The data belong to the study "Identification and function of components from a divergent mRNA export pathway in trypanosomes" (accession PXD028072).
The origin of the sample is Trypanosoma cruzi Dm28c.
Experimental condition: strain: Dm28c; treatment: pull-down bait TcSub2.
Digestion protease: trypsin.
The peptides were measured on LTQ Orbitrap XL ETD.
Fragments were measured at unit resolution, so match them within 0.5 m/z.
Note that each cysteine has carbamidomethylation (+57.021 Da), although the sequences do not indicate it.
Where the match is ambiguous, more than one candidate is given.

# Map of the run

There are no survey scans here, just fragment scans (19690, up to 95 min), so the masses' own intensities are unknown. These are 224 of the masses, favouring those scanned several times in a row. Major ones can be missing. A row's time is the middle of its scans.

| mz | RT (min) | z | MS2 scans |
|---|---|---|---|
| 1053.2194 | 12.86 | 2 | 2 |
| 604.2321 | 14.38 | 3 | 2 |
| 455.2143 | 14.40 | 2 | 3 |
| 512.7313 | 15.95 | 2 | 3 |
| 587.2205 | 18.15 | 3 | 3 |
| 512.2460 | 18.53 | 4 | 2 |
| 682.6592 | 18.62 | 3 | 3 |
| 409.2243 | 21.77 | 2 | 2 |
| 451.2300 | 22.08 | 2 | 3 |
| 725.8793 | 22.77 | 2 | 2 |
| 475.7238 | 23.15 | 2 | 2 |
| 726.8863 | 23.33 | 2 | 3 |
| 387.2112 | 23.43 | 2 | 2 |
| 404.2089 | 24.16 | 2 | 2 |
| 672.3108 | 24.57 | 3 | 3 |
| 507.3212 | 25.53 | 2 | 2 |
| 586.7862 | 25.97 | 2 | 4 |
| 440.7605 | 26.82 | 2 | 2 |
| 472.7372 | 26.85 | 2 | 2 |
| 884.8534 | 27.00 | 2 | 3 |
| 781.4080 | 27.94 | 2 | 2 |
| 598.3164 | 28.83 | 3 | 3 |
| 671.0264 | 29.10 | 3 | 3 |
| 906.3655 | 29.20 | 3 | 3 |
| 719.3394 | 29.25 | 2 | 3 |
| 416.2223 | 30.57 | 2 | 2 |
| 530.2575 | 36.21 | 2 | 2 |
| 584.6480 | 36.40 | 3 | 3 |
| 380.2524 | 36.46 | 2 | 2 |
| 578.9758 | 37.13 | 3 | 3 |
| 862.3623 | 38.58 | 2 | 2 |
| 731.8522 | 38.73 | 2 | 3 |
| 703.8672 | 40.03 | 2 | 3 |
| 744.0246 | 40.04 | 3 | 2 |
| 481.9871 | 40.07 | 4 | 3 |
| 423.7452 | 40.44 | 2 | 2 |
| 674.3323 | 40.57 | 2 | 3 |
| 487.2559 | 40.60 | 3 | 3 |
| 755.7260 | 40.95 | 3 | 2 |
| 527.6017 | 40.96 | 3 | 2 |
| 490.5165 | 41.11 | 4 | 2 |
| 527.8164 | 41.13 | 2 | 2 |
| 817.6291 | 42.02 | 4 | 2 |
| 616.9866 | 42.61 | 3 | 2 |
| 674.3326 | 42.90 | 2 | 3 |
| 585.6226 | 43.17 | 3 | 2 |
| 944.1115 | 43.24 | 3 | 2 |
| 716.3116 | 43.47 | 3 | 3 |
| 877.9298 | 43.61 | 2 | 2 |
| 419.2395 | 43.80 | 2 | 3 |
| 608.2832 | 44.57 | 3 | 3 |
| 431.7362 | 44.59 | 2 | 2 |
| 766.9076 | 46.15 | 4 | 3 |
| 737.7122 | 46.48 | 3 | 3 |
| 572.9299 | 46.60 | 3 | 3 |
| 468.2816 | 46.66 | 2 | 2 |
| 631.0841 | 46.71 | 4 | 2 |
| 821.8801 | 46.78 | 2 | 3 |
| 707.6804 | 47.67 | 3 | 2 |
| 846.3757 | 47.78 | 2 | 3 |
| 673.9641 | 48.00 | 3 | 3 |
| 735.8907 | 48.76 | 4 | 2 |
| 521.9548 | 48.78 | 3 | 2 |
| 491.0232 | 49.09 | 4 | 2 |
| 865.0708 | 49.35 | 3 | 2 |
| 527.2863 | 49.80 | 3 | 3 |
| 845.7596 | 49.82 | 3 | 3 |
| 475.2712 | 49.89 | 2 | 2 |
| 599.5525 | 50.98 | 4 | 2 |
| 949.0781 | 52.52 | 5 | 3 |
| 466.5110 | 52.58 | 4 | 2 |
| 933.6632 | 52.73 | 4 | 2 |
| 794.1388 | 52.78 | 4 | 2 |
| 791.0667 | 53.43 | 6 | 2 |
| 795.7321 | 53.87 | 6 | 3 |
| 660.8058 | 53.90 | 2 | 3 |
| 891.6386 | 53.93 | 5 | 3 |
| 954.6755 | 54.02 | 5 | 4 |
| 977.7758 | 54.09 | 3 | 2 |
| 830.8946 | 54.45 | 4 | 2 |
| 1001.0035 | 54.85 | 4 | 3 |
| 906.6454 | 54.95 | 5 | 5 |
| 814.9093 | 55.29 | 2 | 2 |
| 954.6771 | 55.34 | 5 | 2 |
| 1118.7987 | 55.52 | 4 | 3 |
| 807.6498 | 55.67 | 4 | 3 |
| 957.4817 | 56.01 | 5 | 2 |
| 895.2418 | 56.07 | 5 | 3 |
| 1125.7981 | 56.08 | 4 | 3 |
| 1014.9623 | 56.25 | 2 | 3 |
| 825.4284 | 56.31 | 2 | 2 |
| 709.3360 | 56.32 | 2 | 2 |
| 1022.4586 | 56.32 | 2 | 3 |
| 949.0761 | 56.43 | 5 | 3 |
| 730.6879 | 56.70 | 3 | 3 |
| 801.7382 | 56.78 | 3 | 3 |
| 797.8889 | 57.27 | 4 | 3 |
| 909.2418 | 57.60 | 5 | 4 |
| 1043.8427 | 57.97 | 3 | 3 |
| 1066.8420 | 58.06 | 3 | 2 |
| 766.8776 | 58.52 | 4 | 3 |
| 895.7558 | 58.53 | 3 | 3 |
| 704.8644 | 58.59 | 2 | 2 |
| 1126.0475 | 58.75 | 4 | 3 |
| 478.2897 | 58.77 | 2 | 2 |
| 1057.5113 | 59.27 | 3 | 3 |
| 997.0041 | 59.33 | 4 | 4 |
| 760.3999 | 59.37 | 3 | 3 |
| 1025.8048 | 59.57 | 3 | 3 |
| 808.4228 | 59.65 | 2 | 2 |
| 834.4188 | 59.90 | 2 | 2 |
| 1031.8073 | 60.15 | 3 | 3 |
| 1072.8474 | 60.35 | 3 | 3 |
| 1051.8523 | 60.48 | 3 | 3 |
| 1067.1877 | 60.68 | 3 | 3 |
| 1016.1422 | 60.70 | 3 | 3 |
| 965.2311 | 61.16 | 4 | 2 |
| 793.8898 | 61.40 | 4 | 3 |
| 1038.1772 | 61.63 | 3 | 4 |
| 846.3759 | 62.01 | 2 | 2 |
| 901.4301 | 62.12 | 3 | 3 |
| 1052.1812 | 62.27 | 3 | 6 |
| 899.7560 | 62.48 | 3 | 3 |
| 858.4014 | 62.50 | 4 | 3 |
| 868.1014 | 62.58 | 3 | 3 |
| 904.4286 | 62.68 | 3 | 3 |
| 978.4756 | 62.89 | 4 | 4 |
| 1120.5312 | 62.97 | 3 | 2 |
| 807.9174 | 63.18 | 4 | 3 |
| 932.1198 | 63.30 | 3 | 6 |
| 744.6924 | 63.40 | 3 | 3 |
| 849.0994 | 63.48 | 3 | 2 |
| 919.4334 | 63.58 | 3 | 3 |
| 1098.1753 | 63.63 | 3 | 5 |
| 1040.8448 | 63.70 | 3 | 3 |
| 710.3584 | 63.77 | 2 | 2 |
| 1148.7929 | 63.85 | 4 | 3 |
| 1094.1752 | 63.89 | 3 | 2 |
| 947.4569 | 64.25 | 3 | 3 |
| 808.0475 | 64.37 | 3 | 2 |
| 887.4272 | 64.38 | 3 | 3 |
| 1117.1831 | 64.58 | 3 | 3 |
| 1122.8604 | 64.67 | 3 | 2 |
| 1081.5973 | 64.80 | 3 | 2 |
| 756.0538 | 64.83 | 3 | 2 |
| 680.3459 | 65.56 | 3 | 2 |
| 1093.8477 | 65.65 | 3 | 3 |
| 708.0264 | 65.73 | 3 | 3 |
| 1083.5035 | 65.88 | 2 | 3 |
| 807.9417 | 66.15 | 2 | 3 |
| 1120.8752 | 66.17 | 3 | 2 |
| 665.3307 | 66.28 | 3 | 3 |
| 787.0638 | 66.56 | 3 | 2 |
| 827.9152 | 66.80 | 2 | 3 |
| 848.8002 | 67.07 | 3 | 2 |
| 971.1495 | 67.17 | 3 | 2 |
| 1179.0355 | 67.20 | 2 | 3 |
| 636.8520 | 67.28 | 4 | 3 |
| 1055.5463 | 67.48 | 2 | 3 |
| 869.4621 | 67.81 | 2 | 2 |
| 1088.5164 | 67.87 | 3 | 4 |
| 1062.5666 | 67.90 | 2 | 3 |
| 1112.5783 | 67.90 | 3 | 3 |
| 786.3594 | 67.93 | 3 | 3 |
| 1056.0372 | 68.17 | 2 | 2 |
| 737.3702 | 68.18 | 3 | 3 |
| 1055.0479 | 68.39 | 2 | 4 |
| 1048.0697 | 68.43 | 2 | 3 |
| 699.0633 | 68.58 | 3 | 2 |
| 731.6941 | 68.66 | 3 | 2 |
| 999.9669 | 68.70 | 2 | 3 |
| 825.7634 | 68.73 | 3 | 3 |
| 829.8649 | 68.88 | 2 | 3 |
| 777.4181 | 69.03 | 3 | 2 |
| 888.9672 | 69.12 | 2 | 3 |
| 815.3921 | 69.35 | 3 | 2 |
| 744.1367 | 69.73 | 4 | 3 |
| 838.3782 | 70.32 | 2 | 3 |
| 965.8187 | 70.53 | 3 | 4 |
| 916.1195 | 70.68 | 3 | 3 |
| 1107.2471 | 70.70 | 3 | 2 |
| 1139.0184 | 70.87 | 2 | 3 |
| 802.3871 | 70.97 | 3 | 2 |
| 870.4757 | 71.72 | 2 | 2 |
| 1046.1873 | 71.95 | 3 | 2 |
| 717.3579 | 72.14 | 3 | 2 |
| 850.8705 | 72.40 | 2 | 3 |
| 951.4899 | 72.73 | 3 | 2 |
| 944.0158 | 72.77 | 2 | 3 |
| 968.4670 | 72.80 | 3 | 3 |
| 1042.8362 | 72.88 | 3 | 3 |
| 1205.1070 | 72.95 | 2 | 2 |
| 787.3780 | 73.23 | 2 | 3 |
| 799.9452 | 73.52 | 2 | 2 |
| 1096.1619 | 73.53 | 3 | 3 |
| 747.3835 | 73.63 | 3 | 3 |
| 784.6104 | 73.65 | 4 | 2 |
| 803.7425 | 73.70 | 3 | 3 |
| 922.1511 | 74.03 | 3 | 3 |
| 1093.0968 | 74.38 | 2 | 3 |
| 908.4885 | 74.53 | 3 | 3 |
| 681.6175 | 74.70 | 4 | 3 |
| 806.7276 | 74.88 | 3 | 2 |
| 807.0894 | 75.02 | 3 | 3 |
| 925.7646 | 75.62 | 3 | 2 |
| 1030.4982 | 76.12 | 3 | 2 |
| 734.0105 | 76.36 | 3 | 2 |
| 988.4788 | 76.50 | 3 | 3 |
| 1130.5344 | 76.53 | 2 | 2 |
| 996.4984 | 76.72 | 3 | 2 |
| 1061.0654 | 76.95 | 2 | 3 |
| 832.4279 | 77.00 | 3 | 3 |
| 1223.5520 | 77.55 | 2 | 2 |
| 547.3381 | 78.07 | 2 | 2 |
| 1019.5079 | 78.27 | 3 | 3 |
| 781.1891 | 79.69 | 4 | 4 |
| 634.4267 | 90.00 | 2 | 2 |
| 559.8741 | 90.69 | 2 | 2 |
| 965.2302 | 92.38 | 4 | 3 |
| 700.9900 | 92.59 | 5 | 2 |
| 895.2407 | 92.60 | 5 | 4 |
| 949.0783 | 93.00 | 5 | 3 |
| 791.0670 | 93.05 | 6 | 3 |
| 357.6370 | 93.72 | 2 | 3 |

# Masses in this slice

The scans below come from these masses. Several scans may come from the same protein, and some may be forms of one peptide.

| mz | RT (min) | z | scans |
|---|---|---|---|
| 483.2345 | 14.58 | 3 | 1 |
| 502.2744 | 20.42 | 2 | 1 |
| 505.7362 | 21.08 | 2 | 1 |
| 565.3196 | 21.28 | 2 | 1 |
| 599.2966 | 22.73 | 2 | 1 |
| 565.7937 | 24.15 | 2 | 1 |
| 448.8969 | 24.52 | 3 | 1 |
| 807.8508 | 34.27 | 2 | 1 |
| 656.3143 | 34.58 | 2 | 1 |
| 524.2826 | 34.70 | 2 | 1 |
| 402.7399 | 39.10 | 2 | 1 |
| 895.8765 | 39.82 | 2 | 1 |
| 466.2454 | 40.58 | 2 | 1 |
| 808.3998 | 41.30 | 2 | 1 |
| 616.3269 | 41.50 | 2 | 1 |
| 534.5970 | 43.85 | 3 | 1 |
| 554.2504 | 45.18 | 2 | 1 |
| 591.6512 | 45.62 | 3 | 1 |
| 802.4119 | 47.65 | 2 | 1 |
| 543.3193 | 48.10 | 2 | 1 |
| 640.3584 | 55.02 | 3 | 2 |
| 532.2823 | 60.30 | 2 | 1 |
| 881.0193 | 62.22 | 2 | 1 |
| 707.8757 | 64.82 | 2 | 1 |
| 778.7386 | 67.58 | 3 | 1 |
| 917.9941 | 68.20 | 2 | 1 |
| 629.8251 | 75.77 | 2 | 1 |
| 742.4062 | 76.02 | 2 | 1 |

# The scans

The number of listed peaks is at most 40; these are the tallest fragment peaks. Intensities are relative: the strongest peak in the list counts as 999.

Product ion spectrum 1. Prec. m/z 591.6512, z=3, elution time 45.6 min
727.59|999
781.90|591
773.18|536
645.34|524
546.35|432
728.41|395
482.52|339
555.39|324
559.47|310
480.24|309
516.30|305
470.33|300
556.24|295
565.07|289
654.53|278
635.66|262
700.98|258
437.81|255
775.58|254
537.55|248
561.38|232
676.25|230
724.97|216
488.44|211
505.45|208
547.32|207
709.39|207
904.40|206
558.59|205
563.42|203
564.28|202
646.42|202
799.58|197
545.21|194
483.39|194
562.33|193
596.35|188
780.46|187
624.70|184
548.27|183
Proposed peptide: ELKDQLATTQEELVR, 0.99
Assignments:
773.18 y6
645.34 y5
516.30 y4
565.07 b10(2+)
437.81 y7(2+)
488.44 y8(2+)
709.39 b6-H2O
646.42 y5 13C
596.35 b5-H2O

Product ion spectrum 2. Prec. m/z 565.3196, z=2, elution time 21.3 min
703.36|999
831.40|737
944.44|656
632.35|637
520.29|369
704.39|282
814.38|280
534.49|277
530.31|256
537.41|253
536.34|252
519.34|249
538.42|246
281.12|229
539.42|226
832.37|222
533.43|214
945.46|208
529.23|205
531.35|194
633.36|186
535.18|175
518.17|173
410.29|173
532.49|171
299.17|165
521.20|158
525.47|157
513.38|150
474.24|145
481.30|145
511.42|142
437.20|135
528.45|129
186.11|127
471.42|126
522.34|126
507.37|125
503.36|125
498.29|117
Proposed peptide: GKLQAASNAAAK, 0.99
Assignments:
703.36 y8
831.40 y9
944.44 y10
632.35 y7
704.39 y8 13C
814.38 y9-NH3
281.12 b3-H2O or y6(2+)
832.37 y9 13C
945.46 y10 13C
633.36 y7 13C
410.29 b4-NH3
299.17 b3
474.24 y5
481.30 b5-NH3
186.11 b2
498.29 b5

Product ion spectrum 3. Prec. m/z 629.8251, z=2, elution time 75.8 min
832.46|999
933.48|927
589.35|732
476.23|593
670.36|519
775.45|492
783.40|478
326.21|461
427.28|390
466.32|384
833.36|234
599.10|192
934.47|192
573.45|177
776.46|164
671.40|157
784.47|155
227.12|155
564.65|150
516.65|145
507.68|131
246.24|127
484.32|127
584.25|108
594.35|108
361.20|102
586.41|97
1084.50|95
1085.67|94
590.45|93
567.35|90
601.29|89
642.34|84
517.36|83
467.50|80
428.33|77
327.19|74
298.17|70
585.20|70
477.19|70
Proposed peptide: (ac)-ALVTGWIDDAR, 0.99
Assignments:
832.46 y7
933.48 y8
589.35 y5
476.23 y4
670.36 b6
775.45 y6
783.40 b7
326.21 b3
427.28 b4
466.32 b5-H2O
833.36 y7 13C
934.47 y8 13C
573.45 y10(2+)
776.46 y6 13C
671.40 b6 13C
784.47 b7 13C
227.12 b2
246.24 y2
484.32 b5
361.20 y3
1084.50 b10
590.45 y5 13C
642.34 a6
467.50 b5-H2O 13C
428.33 b4 13C
298.17 a3
477.19 y4 13C

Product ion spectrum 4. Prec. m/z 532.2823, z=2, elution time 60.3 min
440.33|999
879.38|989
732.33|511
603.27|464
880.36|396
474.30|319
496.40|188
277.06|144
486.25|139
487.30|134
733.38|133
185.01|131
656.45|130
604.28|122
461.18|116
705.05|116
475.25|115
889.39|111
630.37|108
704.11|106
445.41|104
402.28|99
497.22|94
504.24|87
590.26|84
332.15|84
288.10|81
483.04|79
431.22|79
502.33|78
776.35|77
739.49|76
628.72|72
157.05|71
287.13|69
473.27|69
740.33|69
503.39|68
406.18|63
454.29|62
Proposed peptide: ALFEEWIR, 0.99
Assignments:
440.33 y6(2+)
879.38 y6
732.33 y5
603.27 y4
880.36 y6 13C
474.30 y3
733.38 y5 13C
185.01 b2
604.28 y4 13C
461.18 b4
475.25 y3 13C
889.39 b7
590.26 b5
332.15 b3
288.10 y2
431.22 y6-H2O(2+)
776.35 b6

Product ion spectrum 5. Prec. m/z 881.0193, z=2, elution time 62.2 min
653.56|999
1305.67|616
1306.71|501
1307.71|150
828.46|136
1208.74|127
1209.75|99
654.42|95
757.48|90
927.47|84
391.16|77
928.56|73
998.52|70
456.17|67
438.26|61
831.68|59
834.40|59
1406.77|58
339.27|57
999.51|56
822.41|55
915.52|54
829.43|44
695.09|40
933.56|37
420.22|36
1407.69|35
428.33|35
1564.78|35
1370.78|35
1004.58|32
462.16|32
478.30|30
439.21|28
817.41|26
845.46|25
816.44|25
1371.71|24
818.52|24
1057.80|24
Proposed peptide: VPSATPPLAVAPVVAPFK, 0.99
Assignments:
653.56 y13(2+)
1305.67 y13
1306.71 y13 13C
828.46 y8
1208.74 y12
1209.75 y12 13C
757.48 y7
927.47 y9
391.16 y3
998.52 y10
456.17 b5
438.26 b5-H2O
834.40 b9
1406.77 y14
999.51 y10 13C
822.41 y17-H2O(2+)
915.52 b10-H2O
829.43 y8 13C
933.56 b10
1407.69 y14 13C
1564.78 y16
1370.78 b15
1004.58 b11
462.16 y4
817.41 b9-NH3
816.44 b9-H2O
1371.71 b15 13C

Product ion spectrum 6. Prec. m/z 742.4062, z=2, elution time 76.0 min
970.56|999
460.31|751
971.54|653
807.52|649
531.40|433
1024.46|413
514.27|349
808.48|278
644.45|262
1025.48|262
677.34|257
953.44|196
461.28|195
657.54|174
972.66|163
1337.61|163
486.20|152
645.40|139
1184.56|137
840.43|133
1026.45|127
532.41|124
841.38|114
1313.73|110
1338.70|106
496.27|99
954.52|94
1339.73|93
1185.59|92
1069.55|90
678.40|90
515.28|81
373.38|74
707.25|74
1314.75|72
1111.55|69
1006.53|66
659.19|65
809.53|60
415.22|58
Proposed peptide: GIEDVYYLASLLK, 0.99
Assignments:
970.56 y8
460.31 y4
971.54 y8 13C
807.52 y7
531.40 y5
1024.46 b9
514.27 b5
808.48 y7 13C
644.45 y6
1025.48 b9 13C
677.34 b6
953.44 b8
461.28 y4 13C
657.54 y11(2+)
1337.61 b12
486.20 a5 or y8(2+)
645.40 y6 13C
1184.56 y10
840.43 b7
532.41 y5 13C
1313.73 y11
1338.70 b12 13C
496.27 b5-H2O
954.52 b8 13C
1185.59 y10 13C
1069.55 y9
678.40 b6 13C
515.28 b5 13C
373.38 y3
1314.75 y11 13C
1111.55 b10
1006.53 b9-H2O
659.19 b6-H2O
415.22 b4

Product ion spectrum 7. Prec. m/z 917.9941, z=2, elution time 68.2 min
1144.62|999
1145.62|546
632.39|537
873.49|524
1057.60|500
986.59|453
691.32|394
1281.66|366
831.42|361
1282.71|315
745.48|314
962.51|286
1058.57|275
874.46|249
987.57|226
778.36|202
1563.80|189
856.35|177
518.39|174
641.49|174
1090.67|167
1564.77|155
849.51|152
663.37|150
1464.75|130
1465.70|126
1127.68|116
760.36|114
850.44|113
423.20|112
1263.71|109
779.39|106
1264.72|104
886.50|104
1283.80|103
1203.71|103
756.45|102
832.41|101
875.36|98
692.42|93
Proposed peptide: (pyro)-QLESLHSALQLNFVPR, 0.99
Assignments:
1144.62 y10
1145.62 y10 13C
632.39 y5
873.49 y7
1057.60 y9
986.59 y8
691.32 b6
1281.66 y11
831.42 b8-H2O or b15(2+)
1282.71 y11 13C
745.48 y6
962.51 b9
1058.57 y9 13C
874.46 y7 13C
987.57 y8 13C
778.36 b7
1563.80 b14
518.39 y4
641.49 y11(2+)
1090.67 b10
1564.77 b14 13C
849.51 b8
663.37 a6
1464.75 b13
1465.70 b13 13C
1127.68 y10-NH3
760.36 b7-H2O
423.20 b4-H2O
1263.71 y11-H2O
779.39 b7 13C
1203.71 b11
692.42 b6 13C

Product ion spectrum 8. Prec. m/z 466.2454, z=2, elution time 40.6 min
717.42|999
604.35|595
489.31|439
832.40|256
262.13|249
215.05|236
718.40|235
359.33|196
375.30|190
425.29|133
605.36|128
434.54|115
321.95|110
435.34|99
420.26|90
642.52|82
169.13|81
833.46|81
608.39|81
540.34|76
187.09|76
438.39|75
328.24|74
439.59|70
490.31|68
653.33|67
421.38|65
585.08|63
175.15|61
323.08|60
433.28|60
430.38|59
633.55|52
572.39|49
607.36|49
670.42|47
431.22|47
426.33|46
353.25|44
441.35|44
Proposed peptide: VDLDNLSR, 0.99
Assignments:
717.42 y6
604.35 y5
489.31 y4
832.40 y7
262.13 y2
215.05 b2
718.40 y6 13C
359.33 y6(2+)
375.30 y3
425.29 b4-H2O
605.36 y5 13C
833.46 y7 13C
540.34 b5-NH3
187.09 a2
328.24 b3
490.31 y4 13C
653.33 b6-NH3
175.15 y1
670.42 b6
426.33 b4-H2O 13C

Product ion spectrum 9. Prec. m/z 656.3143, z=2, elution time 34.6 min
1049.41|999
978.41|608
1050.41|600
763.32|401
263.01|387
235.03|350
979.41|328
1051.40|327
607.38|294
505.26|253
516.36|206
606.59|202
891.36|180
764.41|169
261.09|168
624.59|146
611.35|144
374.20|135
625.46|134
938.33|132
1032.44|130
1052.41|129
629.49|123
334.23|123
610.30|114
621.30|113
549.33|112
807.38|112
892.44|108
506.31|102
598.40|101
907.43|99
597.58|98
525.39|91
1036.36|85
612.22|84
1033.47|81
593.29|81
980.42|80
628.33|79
Proposed peptide: VYASQEEMINK, 0.99
Assignments:
1049.41 y9
978.41 y8
1050.41 y9 13C
763.32 y6
263.01 b2
235.03 a2
979.41 y8 13C
505.26 y4
516.36 y9-H2O(2+)
891.36 y7
764.41 y6 13C
261.09 y2
374.20 y3
938.33 b8
1032.44 y9-NH3
334.23 b3
549.33 b5
807.38 b7
892.44 y7 13C
506.31 y4 13C
525.39 y9(2+)
1033.47 y9-NH3 13C

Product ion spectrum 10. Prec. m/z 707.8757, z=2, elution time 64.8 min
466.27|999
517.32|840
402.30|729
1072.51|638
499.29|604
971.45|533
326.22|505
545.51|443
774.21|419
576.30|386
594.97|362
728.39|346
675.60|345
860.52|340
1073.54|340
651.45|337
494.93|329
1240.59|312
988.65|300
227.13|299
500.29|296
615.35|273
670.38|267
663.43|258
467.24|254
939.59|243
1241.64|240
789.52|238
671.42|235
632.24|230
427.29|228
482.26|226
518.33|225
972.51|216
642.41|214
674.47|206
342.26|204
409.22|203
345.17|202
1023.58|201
Against scan 3, this peptide measures about 156.10 Da heavier. Recurring here: that scan's b2, b3, b4 and b6. Shifted by that mass: that scan's b10 to 1240.59 (b11 here), y2 to 402.30 (y3 here), y3 to 517.32 (y4 here), y4 to 632.24 (y5 here), y7 to 988.65 (y8 here).
Proposed peptide: (ac)-ALVTGWIDDARR, 0.99
Assignments:
466.27 b5-H2O or y7(2+)
517.32 y4
402.30 y3
499.29 y4-H2O
326.22 b3
545.51 y9(2+)
594.97 y10(2+)
651.45 y11(2+)
494.93 y8(2+)
1240.59 b11
988.65 y8
227.13 b2
615.35 y5-NH3
670.38 b6
1241.64 b11 13C
632.24 y5
427.29 b4
518.33 y4 13C
642.41 a6 or y11-H2O(2+)
409.22 b4-H2O

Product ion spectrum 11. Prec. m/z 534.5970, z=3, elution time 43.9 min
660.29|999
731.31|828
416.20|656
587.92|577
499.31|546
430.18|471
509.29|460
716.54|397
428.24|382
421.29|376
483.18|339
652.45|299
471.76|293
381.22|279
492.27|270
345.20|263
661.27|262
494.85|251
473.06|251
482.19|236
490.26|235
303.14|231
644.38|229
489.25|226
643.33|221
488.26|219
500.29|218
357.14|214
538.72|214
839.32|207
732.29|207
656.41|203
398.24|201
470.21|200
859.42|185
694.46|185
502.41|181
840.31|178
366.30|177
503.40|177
Proposed peptide: GLQEVSEQAEDLQR, 0.99
Assignments:
660.29 y5
731.31 y6
416.20 y3
587.92 y10(2+)
430.18 y7(2+)
716.54 y12(2+)
428.24 b4
652.45 y11(2+)
471.76 b9(2+)
661.27 y5 13C
494.85 y8(2+)
303.14 y2
643.33 y11-H2O(2+) or y5-NH3
538.72 y9(2+)
732.29 y6 13C
398.24 y3-H2O
859.42 y7
366.30 y6(2+)

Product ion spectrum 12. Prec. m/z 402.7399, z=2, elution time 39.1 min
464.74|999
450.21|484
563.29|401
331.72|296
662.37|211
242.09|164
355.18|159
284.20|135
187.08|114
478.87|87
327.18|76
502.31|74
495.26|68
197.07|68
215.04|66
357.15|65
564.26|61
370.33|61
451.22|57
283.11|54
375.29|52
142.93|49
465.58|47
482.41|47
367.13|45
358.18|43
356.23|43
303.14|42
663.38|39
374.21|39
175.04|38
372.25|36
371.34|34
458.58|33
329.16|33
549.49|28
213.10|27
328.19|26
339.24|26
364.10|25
Proposed peptide: AAVLFQR, 0.99
Assignments:
450.21 y3
563.29 y4
331.72 y5(2+)
662.37 y5
242.09 b3
355.18 b4
327.18 a4
502.31 b5
564.26 y4 13C
451.22 y3 13C
356.23 b4 13C
303.14 y2
663.38 y5 13C
175.04 y1

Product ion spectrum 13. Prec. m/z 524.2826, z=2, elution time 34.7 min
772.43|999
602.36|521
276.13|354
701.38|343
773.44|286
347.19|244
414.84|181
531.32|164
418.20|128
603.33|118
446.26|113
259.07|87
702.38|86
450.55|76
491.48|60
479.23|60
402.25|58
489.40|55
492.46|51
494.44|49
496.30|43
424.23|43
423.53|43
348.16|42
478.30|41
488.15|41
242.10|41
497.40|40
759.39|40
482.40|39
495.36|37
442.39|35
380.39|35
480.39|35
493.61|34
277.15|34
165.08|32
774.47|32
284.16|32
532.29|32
Proposed peptide: FQAVAEQVR, 0.99
Assignments:
772.43 y7
602.36 y5
276.13 b2
701.38 y6
773.44 y7 13C
347.19 b3
531.32 y4
418.20 a4
603.33 y5 13C
446.26 b4
259.07 b2-NH3
702.38 y6 13C
402.25 y3
532.29 y4 13C

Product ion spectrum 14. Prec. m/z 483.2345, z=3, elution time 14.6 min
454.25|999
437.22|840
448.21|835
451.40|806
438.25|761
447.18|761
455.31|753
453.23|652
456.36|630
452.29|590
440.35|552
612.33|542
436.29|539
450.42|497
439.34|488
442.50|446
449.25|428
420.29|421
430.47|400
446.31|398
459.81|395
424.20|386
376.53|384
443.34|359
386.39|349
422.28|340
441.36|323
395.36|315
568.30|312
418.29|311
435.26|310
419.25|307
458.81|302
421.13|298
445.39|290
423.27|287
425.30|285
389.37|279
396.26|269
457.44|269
Proposed peptide: SHRNEQQQQHR, 0.70
Assignments:
440.35 y3
612.33 y9(2+)
568.30 y4

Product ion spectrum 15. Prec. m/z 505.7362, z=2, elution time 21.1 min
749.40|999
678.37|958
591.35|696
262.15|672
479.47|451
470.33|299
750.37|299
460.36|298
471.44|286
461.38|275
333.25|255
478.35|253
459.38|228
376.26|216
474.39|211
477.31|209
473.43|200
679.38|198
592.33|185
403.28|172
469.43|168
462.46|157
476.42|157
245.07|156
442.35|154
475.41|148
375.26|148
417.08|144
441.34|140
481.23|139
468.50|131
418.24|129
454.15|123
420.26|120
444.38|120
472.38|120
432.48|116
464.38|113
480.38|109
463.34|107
Proposed peptide: FNASSQNSR, 0.99
Assignments:
749.40 y7
678.37 y6
591.35 y5
262.15 b2 or y2
750.37 y7 13C
333.25 b3
376.26 y3
679.38 y6 13C
592.33 y5 13C
245.07 b2-NH3
375.26 y7(2+)
420.26 b4
432.48 y8(2+)

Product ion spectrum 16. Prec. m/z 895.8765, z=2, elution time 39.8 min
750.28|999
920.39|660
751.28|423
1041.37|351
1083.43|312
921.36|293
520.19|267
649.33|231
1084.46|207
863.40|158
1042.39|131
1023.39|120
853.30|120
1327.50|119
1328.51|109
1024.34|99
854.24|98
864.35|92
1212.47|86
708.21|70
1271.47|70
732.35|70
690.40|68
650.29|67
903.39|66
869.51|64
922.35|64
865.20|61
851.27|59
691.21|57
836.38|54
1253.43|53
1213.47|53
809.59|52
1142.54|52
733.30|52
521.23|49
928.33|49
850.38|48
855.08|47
Proposed peptide: GDYQDEYGITEGNSSR, 0.99
Assignments:
750.28 y7
920.39 y9
751.28 y7 13C
1041.37 b9
1083.43 y10
921.36 y9 13C
520.19 y5
649.33 y6
1084.46 y10 13C
863.40 y8
1042.39 b9 13C
1023.39 b9-H2O
853.30 b7-H2O
1327.50 y12
1328.51 b12
864.35 y8 13C
1212.47 y11
708.21 b6
1271.47 b11
732.35 y7-H2O
650.29 y6 13C
903.39 y9-NH3
1253.43 b11-H2O
1213.47 y11 13C
1142.54 b10
521.23 y5 13C
928.33 b8

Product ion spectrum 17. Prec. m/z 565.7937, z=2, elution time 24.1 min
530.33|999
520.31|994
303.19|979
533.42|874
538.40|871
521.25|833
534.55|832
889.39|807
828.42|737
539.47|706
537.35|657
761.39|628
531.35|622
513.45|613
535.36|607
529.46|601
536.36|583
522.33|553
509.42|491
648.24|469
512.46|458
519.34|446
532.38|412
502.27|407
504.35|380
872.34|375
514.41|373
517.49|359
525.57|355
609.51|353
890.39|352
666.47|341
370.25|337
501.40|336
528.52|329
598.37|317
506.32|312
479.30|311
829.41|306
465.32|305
Proposed peptide: LKQLDDDQR, 0.99
Assignments:
303.19 y2
889.39 y7
828.42 b7
761.39 y6
509.42 y8(2+)
648.24 y5
890.39 y7 13C
370.25 b3
598.37 b5
829.41 b7 13C

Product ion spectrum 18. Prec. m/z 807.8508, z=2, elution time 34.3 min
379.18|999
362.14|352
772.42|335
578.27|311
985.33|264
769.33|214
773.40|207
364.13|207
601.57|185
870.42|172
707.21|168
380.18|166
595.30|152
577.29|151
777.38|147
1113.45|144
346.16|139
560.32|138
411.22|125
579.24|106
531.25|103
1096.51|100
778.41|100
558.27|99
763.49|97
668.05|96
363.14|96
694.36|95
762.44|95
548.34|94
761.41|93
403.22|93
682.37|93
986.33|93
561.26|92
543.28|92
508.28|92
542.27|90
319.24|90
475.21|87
Proposed peptide: LMEQQDTSDADYAK, 0.90
Assignments:
985.33 y9
769.33 y7
364.13 y3-NH3
870.42 y8
1113.45 y10
346.16 a3
1096.51 y10-NH3
682.37 y6
986.33 y9 13C

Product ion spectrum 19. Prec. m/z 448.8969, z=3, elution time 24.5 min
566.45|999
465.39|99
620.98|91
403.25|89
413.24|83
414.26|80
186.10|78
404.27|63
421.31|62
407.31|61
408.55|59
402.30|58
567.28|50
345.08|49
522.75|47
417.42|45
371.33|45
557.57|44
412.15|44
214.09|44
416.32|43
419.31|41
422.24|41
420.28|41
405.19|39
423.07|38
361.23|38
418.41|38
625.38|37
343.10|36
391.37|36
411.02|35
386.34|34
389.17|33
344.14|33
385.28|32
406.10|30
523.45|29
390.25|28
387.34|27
Proposed peptide: NVSDIGNHHPVR, 0.85
Assignments:
566.45 y10(2+)
465.39 y8(2+)
371.33 y3
214.09 b2
416.32 b4

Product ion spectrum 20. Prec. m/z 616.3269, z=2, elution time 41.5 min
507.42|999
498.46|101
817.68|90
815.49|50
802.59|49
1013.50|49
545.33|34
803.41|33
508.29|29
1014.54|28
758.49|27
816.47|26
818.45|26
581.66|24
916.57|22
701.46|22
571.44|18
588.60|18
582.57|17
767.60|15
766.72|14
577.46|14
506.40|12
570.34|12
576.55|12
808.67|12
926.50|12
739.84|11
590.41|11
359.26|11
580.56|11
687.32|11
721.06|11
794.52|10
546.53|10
Proposed peptide: SMPTGGGVSVIAR, 0.99
Assignments:
507.42 y11(2+)
498.46 y11-H2O(2+)
815.49 y9
1013.50 y11
545.33 y5
1014.54 y11 13C
758.49 y8
816.47 y9 13C
916.57 y10
701.46 y7
359.26 y3
687.32 b8
546.53 y5 13C

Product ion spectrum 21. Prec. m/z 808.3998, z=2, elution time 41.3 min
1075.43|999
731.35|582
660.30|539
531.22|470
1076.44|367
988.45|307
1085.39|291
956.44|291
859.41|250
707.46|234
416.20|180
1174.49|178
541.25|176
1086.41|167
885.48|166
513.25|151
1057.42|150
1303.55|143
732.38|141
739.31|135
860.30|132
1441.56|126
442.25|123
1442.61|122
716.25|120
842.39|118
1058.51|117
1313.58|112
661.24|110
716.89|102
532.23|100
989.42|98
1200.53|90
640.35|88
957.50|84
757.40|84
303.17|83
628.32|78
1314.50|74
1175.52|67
Proposed peptide: ALQEVSEQAEDLQR, 0.98
Assignments:
1075.43 y9
731.35 y6
660.30 y5
531.22 y4
1076.44 y9 13C
988.45 y8
1085.39 b10
956.44 b9
859.41 y7
707.46 y12-H2O(2+)
416.20 y3
1174.49 y10
541.25 b5
1086.41 b10 13C
885.48 b8
513.25 a5 or y4-H2O
1057.42 y9-H2O
1303.55 y11
732.38 y6 13C
739.31 b7-H2O
860.30 y7 13C
1441.56 b13
442.25 b4
1442.61 b13 13C
716.25 y12(2+)
842.39 y7-NH3
1058.51 y9-H2O 13C
1313.58 b12
661.24 y5 13C
532.23 y4 13C
989.42 y8 13C
1200.53 b11
957.50 b9 13C
757.40 b7
303.17 y2
628.32 b6
1314.50 b12 13C
1175.52 y10 13C

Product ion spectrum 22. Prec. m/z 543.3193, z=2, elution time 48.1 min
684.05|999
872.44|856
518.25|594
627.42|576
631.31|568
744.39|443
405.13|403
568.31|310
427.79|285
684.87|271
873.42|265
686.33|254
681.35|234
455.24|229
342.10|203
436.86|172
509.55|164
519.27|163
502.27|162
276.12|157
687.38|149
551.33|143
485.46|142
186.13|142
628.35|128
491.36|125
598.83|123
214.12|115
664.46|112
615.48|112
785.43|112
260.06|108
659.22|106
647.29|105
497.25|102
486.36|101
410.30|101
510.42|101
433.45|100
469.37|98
Proposed peptide: NVQLLIETR, 0.99
Assignments:
872.44 y7
518.25 y4
631.31 y5
744.39 y6
405.13 y3
568.31 b5
873.42 y7 13C
681.35 b6
455.24 b4
342.10 b3
436.86 y7(2+)
519.27 y4 13C
276.12 y2
551.33 b5-NH3
186.13 a2
214.12 b2

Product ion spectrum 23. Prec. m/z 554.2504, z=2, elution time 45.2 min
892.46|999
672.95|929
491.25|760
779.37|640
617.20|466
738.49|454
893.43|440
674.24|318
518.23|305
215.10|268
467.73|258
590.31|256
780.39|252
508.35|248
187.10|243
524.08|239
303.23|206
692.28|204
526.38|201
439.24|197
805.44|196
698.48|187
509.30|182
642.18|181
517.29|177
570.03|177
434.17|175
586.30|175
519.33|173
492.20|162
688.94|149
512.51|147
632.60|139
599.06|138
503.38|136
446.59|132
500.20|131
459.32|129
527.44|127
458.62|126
Proposed peptide: (ac)-METNVGMQR, 0.99
Assignments:
491.25 y4
617.20 b5
674.24 b6
518.23 b4
467.73 y8(2+)
590.31 y5
303.23 y2 or b2
805.44 y7
434.17 y3
492.20 y4 13C
500.20 b4-H2O

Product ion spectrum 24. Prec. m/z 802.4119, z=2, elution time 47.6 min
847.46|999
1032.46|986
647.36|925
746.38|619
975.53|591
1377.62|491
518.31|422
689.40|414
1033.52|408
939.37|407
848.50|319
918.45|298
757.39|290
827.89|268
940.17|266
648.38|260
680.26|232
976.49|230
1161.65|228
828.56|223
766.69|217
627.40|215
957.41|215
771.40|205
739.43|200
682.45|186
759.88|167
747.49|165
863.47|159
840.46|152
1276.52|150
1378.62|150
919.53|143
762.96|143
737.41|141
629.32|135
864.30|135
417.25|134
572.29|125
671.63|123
Proposed peptide: LITDEGGATVETELR, 0.99
Assignments:
847.46 y7
1032.46 y10
647.36 y5
746.38 y6
975.53 y9
1377.62 y13
518.31 y4
689.40 y13(2+)
1033.52 y10 13C
848.50 y7 13C
918.45 y8
757.39 b8
648.38 y5 13C
976.49 y9 13C
1161.65 y11
957.41 b10
739.43 b8-H2O
747.49 y6 13C
840.46 b9-H2O
1276.52 y12
1378.62 y13 13C
919.53 y8 13C
629.32 b6
417.25 y3
572.29 b5

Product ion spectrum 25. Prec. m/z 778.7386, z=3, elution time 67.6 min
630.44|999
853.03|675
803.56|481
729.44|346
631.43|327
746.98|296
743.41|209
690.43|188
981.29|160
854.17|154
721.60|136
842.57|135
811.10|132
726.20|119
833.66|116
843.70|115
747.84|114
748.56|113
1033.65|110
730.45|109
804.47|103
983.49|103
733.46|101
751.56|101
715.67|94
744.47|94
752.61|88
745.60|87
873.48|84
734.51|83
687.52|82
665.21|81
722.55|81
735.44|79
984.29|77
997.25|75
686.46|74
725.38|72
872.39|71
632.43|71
Proposed peptide: MSAPLADSVSYQELLVPGSLTR, 0.60
Assignments:
630.44 y6
853.03 b16(2+)
803.56 b15(2+)
729.44 y7
631.43 y6 13C
746.98 b14(2+)
690.43 b13(2+)
842.57 y8
730.45 y7 13C
686.46 b7
872.39 b9

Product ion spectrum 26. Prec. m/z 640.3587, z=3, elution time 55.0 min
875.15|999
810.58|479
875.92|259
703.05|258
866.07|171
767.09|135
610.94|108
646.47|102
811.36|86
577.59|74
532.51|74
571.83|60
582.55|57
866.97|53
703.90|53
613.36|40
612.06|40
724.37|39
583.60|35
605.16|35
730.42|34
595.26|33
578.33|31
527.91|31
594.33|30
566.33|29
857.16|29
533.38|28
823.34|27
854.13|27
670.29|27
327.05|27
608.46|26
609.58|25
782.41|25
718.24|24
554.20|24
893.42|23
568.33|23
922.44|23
Proposed peptide: AVESQLQVYSEVIGLRK, 0.90
Assignments:
875.15 y15(2+)
810.58 y14(2+)
703.05 y12(2+)
866.07 y15-H2O(2+)
767.09 y13(2+)
610.94 y16-H2O(3+)
646.47 y11(2+)
582.55 y10(2+)

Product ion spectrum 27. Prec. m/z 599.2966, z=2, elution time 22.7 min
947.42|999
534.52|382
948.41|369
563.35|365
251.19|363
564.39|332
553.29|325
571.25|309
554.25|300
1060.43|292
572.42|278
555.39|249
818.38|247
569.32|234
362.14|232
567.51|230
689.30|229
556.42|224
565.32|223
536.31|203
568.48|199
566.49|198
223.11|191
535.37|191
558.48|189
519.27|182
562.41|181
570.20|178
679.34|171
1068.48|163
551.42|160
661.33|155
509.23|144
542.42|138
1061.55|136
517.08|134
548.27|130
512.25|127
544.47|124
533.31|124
Proposed peptide: HLEEAVNSGNK, 0.99
Assignments:
947.42 y9
948.41 y9 13C
251.19 b2
1060.43 y10
818.38 y8
362.14 b3-H2O
689.30 y7
223.11 a2
519.27 y5
679.34 b6
661.33 b6-H2O
509.23 b4
1061.55 y10 13C

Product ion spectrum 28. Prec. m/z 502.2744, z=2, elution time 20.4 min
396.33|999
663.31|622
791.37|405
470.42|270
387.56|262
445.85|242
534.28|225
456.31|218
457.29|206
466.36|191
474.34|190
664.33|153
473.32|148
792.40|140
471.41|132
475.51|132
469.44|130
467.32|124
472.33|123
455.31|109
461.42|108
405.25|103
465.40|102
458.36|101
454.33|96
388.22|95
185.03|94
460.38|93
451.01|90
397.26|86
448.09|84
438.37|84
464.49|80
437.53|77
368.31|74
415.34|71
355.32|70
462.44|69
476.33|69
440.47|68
Proposed peptide: LVKEETER, 0.99
Assignments:
396.33 y6(2+)
663.31 y5
791.37 y6
470.42 b4
445.85 y7(2+)
534.28 y4
664.33 y5 13C
792.40 y6 13C
405.25 y3
388.22 y3-NH3
415.34 b7(2+)

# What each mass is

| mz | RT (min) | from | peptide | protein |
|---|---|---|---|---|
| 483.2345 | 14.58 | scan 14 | SHRNEQQQQHR (uncertain) | Cyclin 12, L-type (V5BNQ3), if the peptide is right |
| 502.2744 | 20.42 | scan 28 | LVKEETER | Putative cytoskeleton associated protein (A0A2V2UYF6) |
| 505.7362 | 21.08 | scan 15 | FNASSQNSR | Cyclin 12, L-type (V5BNQ3) |
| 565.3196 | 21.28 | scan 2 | GKLQAASNAAAK | Putative cytoskeleton associated protein (A0A2V2UYF6) |
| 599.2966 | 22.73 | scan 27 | HLEEAVNSGNK | Cyclin 12, L-type (V5BNQ3) |
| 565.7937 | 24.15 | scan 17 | LKQLDDDQR | Putative cytoskeleton associated protein (A0A2V2UYF6) |
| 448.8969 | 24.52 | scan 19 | NVSDIGNHHPVR | Cyclin 12, L-type (V5BNQ3) |
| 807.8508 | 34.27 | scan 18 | LMEQQDTSDADYAK | BRCT domain-containing protein (V5BGQ7) |
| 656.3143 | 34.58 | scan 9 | VYASQEEMINK | Putative cytoskeleton associated protein (A0A2V2UYF6) |
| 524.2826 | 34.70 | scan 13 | FQAVAEQVR | Cyclin 12, L-type (V5BNQ3) |
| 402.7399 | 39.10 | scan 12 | AAVLFQR | Cyclin 12, L-type (V5BNQ3) |
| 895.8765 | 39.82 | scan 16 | GDYQDEYGITEGNSSR | Cyclin 12, L-type (V5BNQ3) |
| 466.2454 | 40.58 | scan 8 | VDLDNLSR | Putative cytoskeleton associated protein (A0A2V2UYF6) |
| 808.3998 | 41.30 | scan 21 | ALQEVSEQAEDLQR | Flagellar attachment zone protein 1 conserved domain-containing protein (A0A2V2V4Z1) |
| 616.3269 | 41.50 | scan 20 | SMPTGGGVSVIAR | Cyclin 12, L-type (V5BNQ3) |
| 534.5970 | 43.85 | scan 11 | GLQEVSEQAEDLQR | Flagellar attachment zone protein 1 conserved domain-containing protein (A0A2V2V4Z1) |
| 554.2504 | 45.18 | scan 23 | (ac)-METNVGMQR | Putative cytoskeleton associated protein (A0A2V2UYF6) |
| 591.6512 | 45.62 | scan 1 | ELKDQLATTQEELVR | BRCT domain-containing protein (V5BGQ7) |
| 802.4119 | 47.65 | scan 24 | LITDEGGATVETELR | BRCT domain-containing protein (V5BGQ7) |
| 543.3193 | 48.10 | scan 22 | NVQLLIETR | Cyclin 12, L-type (V5BNQ3) |
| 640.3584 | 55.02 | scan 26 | AVESQLQVYSEVIGLRK | Putative cytoskeleton associated protein (A0A2V2UYF6) |
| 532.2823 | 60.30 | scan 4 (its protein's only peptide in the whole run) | ALFEEWIR | Uncharacterized protein (A0A2V2W9F0) (rests on one peptide) |
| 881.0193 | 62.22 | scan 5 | VPSATPPLAVAPVVAPFK | Cyclin 12, L-type (V5BNQ3) |
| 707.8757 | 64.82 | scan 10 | (ac)-ALVTGWIDDARR | Cyclin 12, L-type (V5BNQ3) |
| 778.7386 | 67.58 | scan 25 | MSAPLADSVSYQELLVPGSLTR (uncertain) | Uncharacterized protein (V5DD63), if the peptide is right |
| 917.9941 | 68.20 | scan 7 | (pyro)-QLESLHSALQLNFVPR | Cyclin 12, L-type (V5BNQ3) |
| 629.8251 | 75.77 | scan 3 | (ac)-ALVTGWIDDAR | Cyclin 12, L-type (V5BNQ3) |
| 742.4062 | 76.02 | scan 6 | GIEDVYYLASLLK | Uncharacterized protein (V5DD63) |

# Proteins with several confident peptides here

- Scans 1, 18 and 24: 3 peptides of BRCT domain-containing protein (TCDM_08492, V5BGQ7). These scans cover residues 469-482, 486-500 and 754-768 of its 808 residues.
- Scans 2, 8, 9, 17, 23, 26 and 28: 7 peptides of Putative cytoskeleton associated protein (C4B63_76g22, A0A2V2UYF6). These scans cover residues 1-9, 86-102, 106-113, 173-180, 187-209 and 239-247 of its 371 residues.
- Scans 3, 5, 7, 10, 12, 13, 15, 16, 19, 20, 22 and 27: 12 peptides of Cyclin 12, L-type (TCDM_03507, V5BNQ3). These scans cover residues 2-13, 40-55, 59-74, 311-330, 386-419, 441-452, 459-471 and 557-565 of its 602 residues. Scan 14 may belong here too.
- Scans 11 and 21: 2 peptides of Flagellar attachment zone protein 1 conserved domain-containing protein (C4B63_49g71, A0A2V2V4Z1). These scans cover residues 565-578 and 600-613 of its 4098 residues.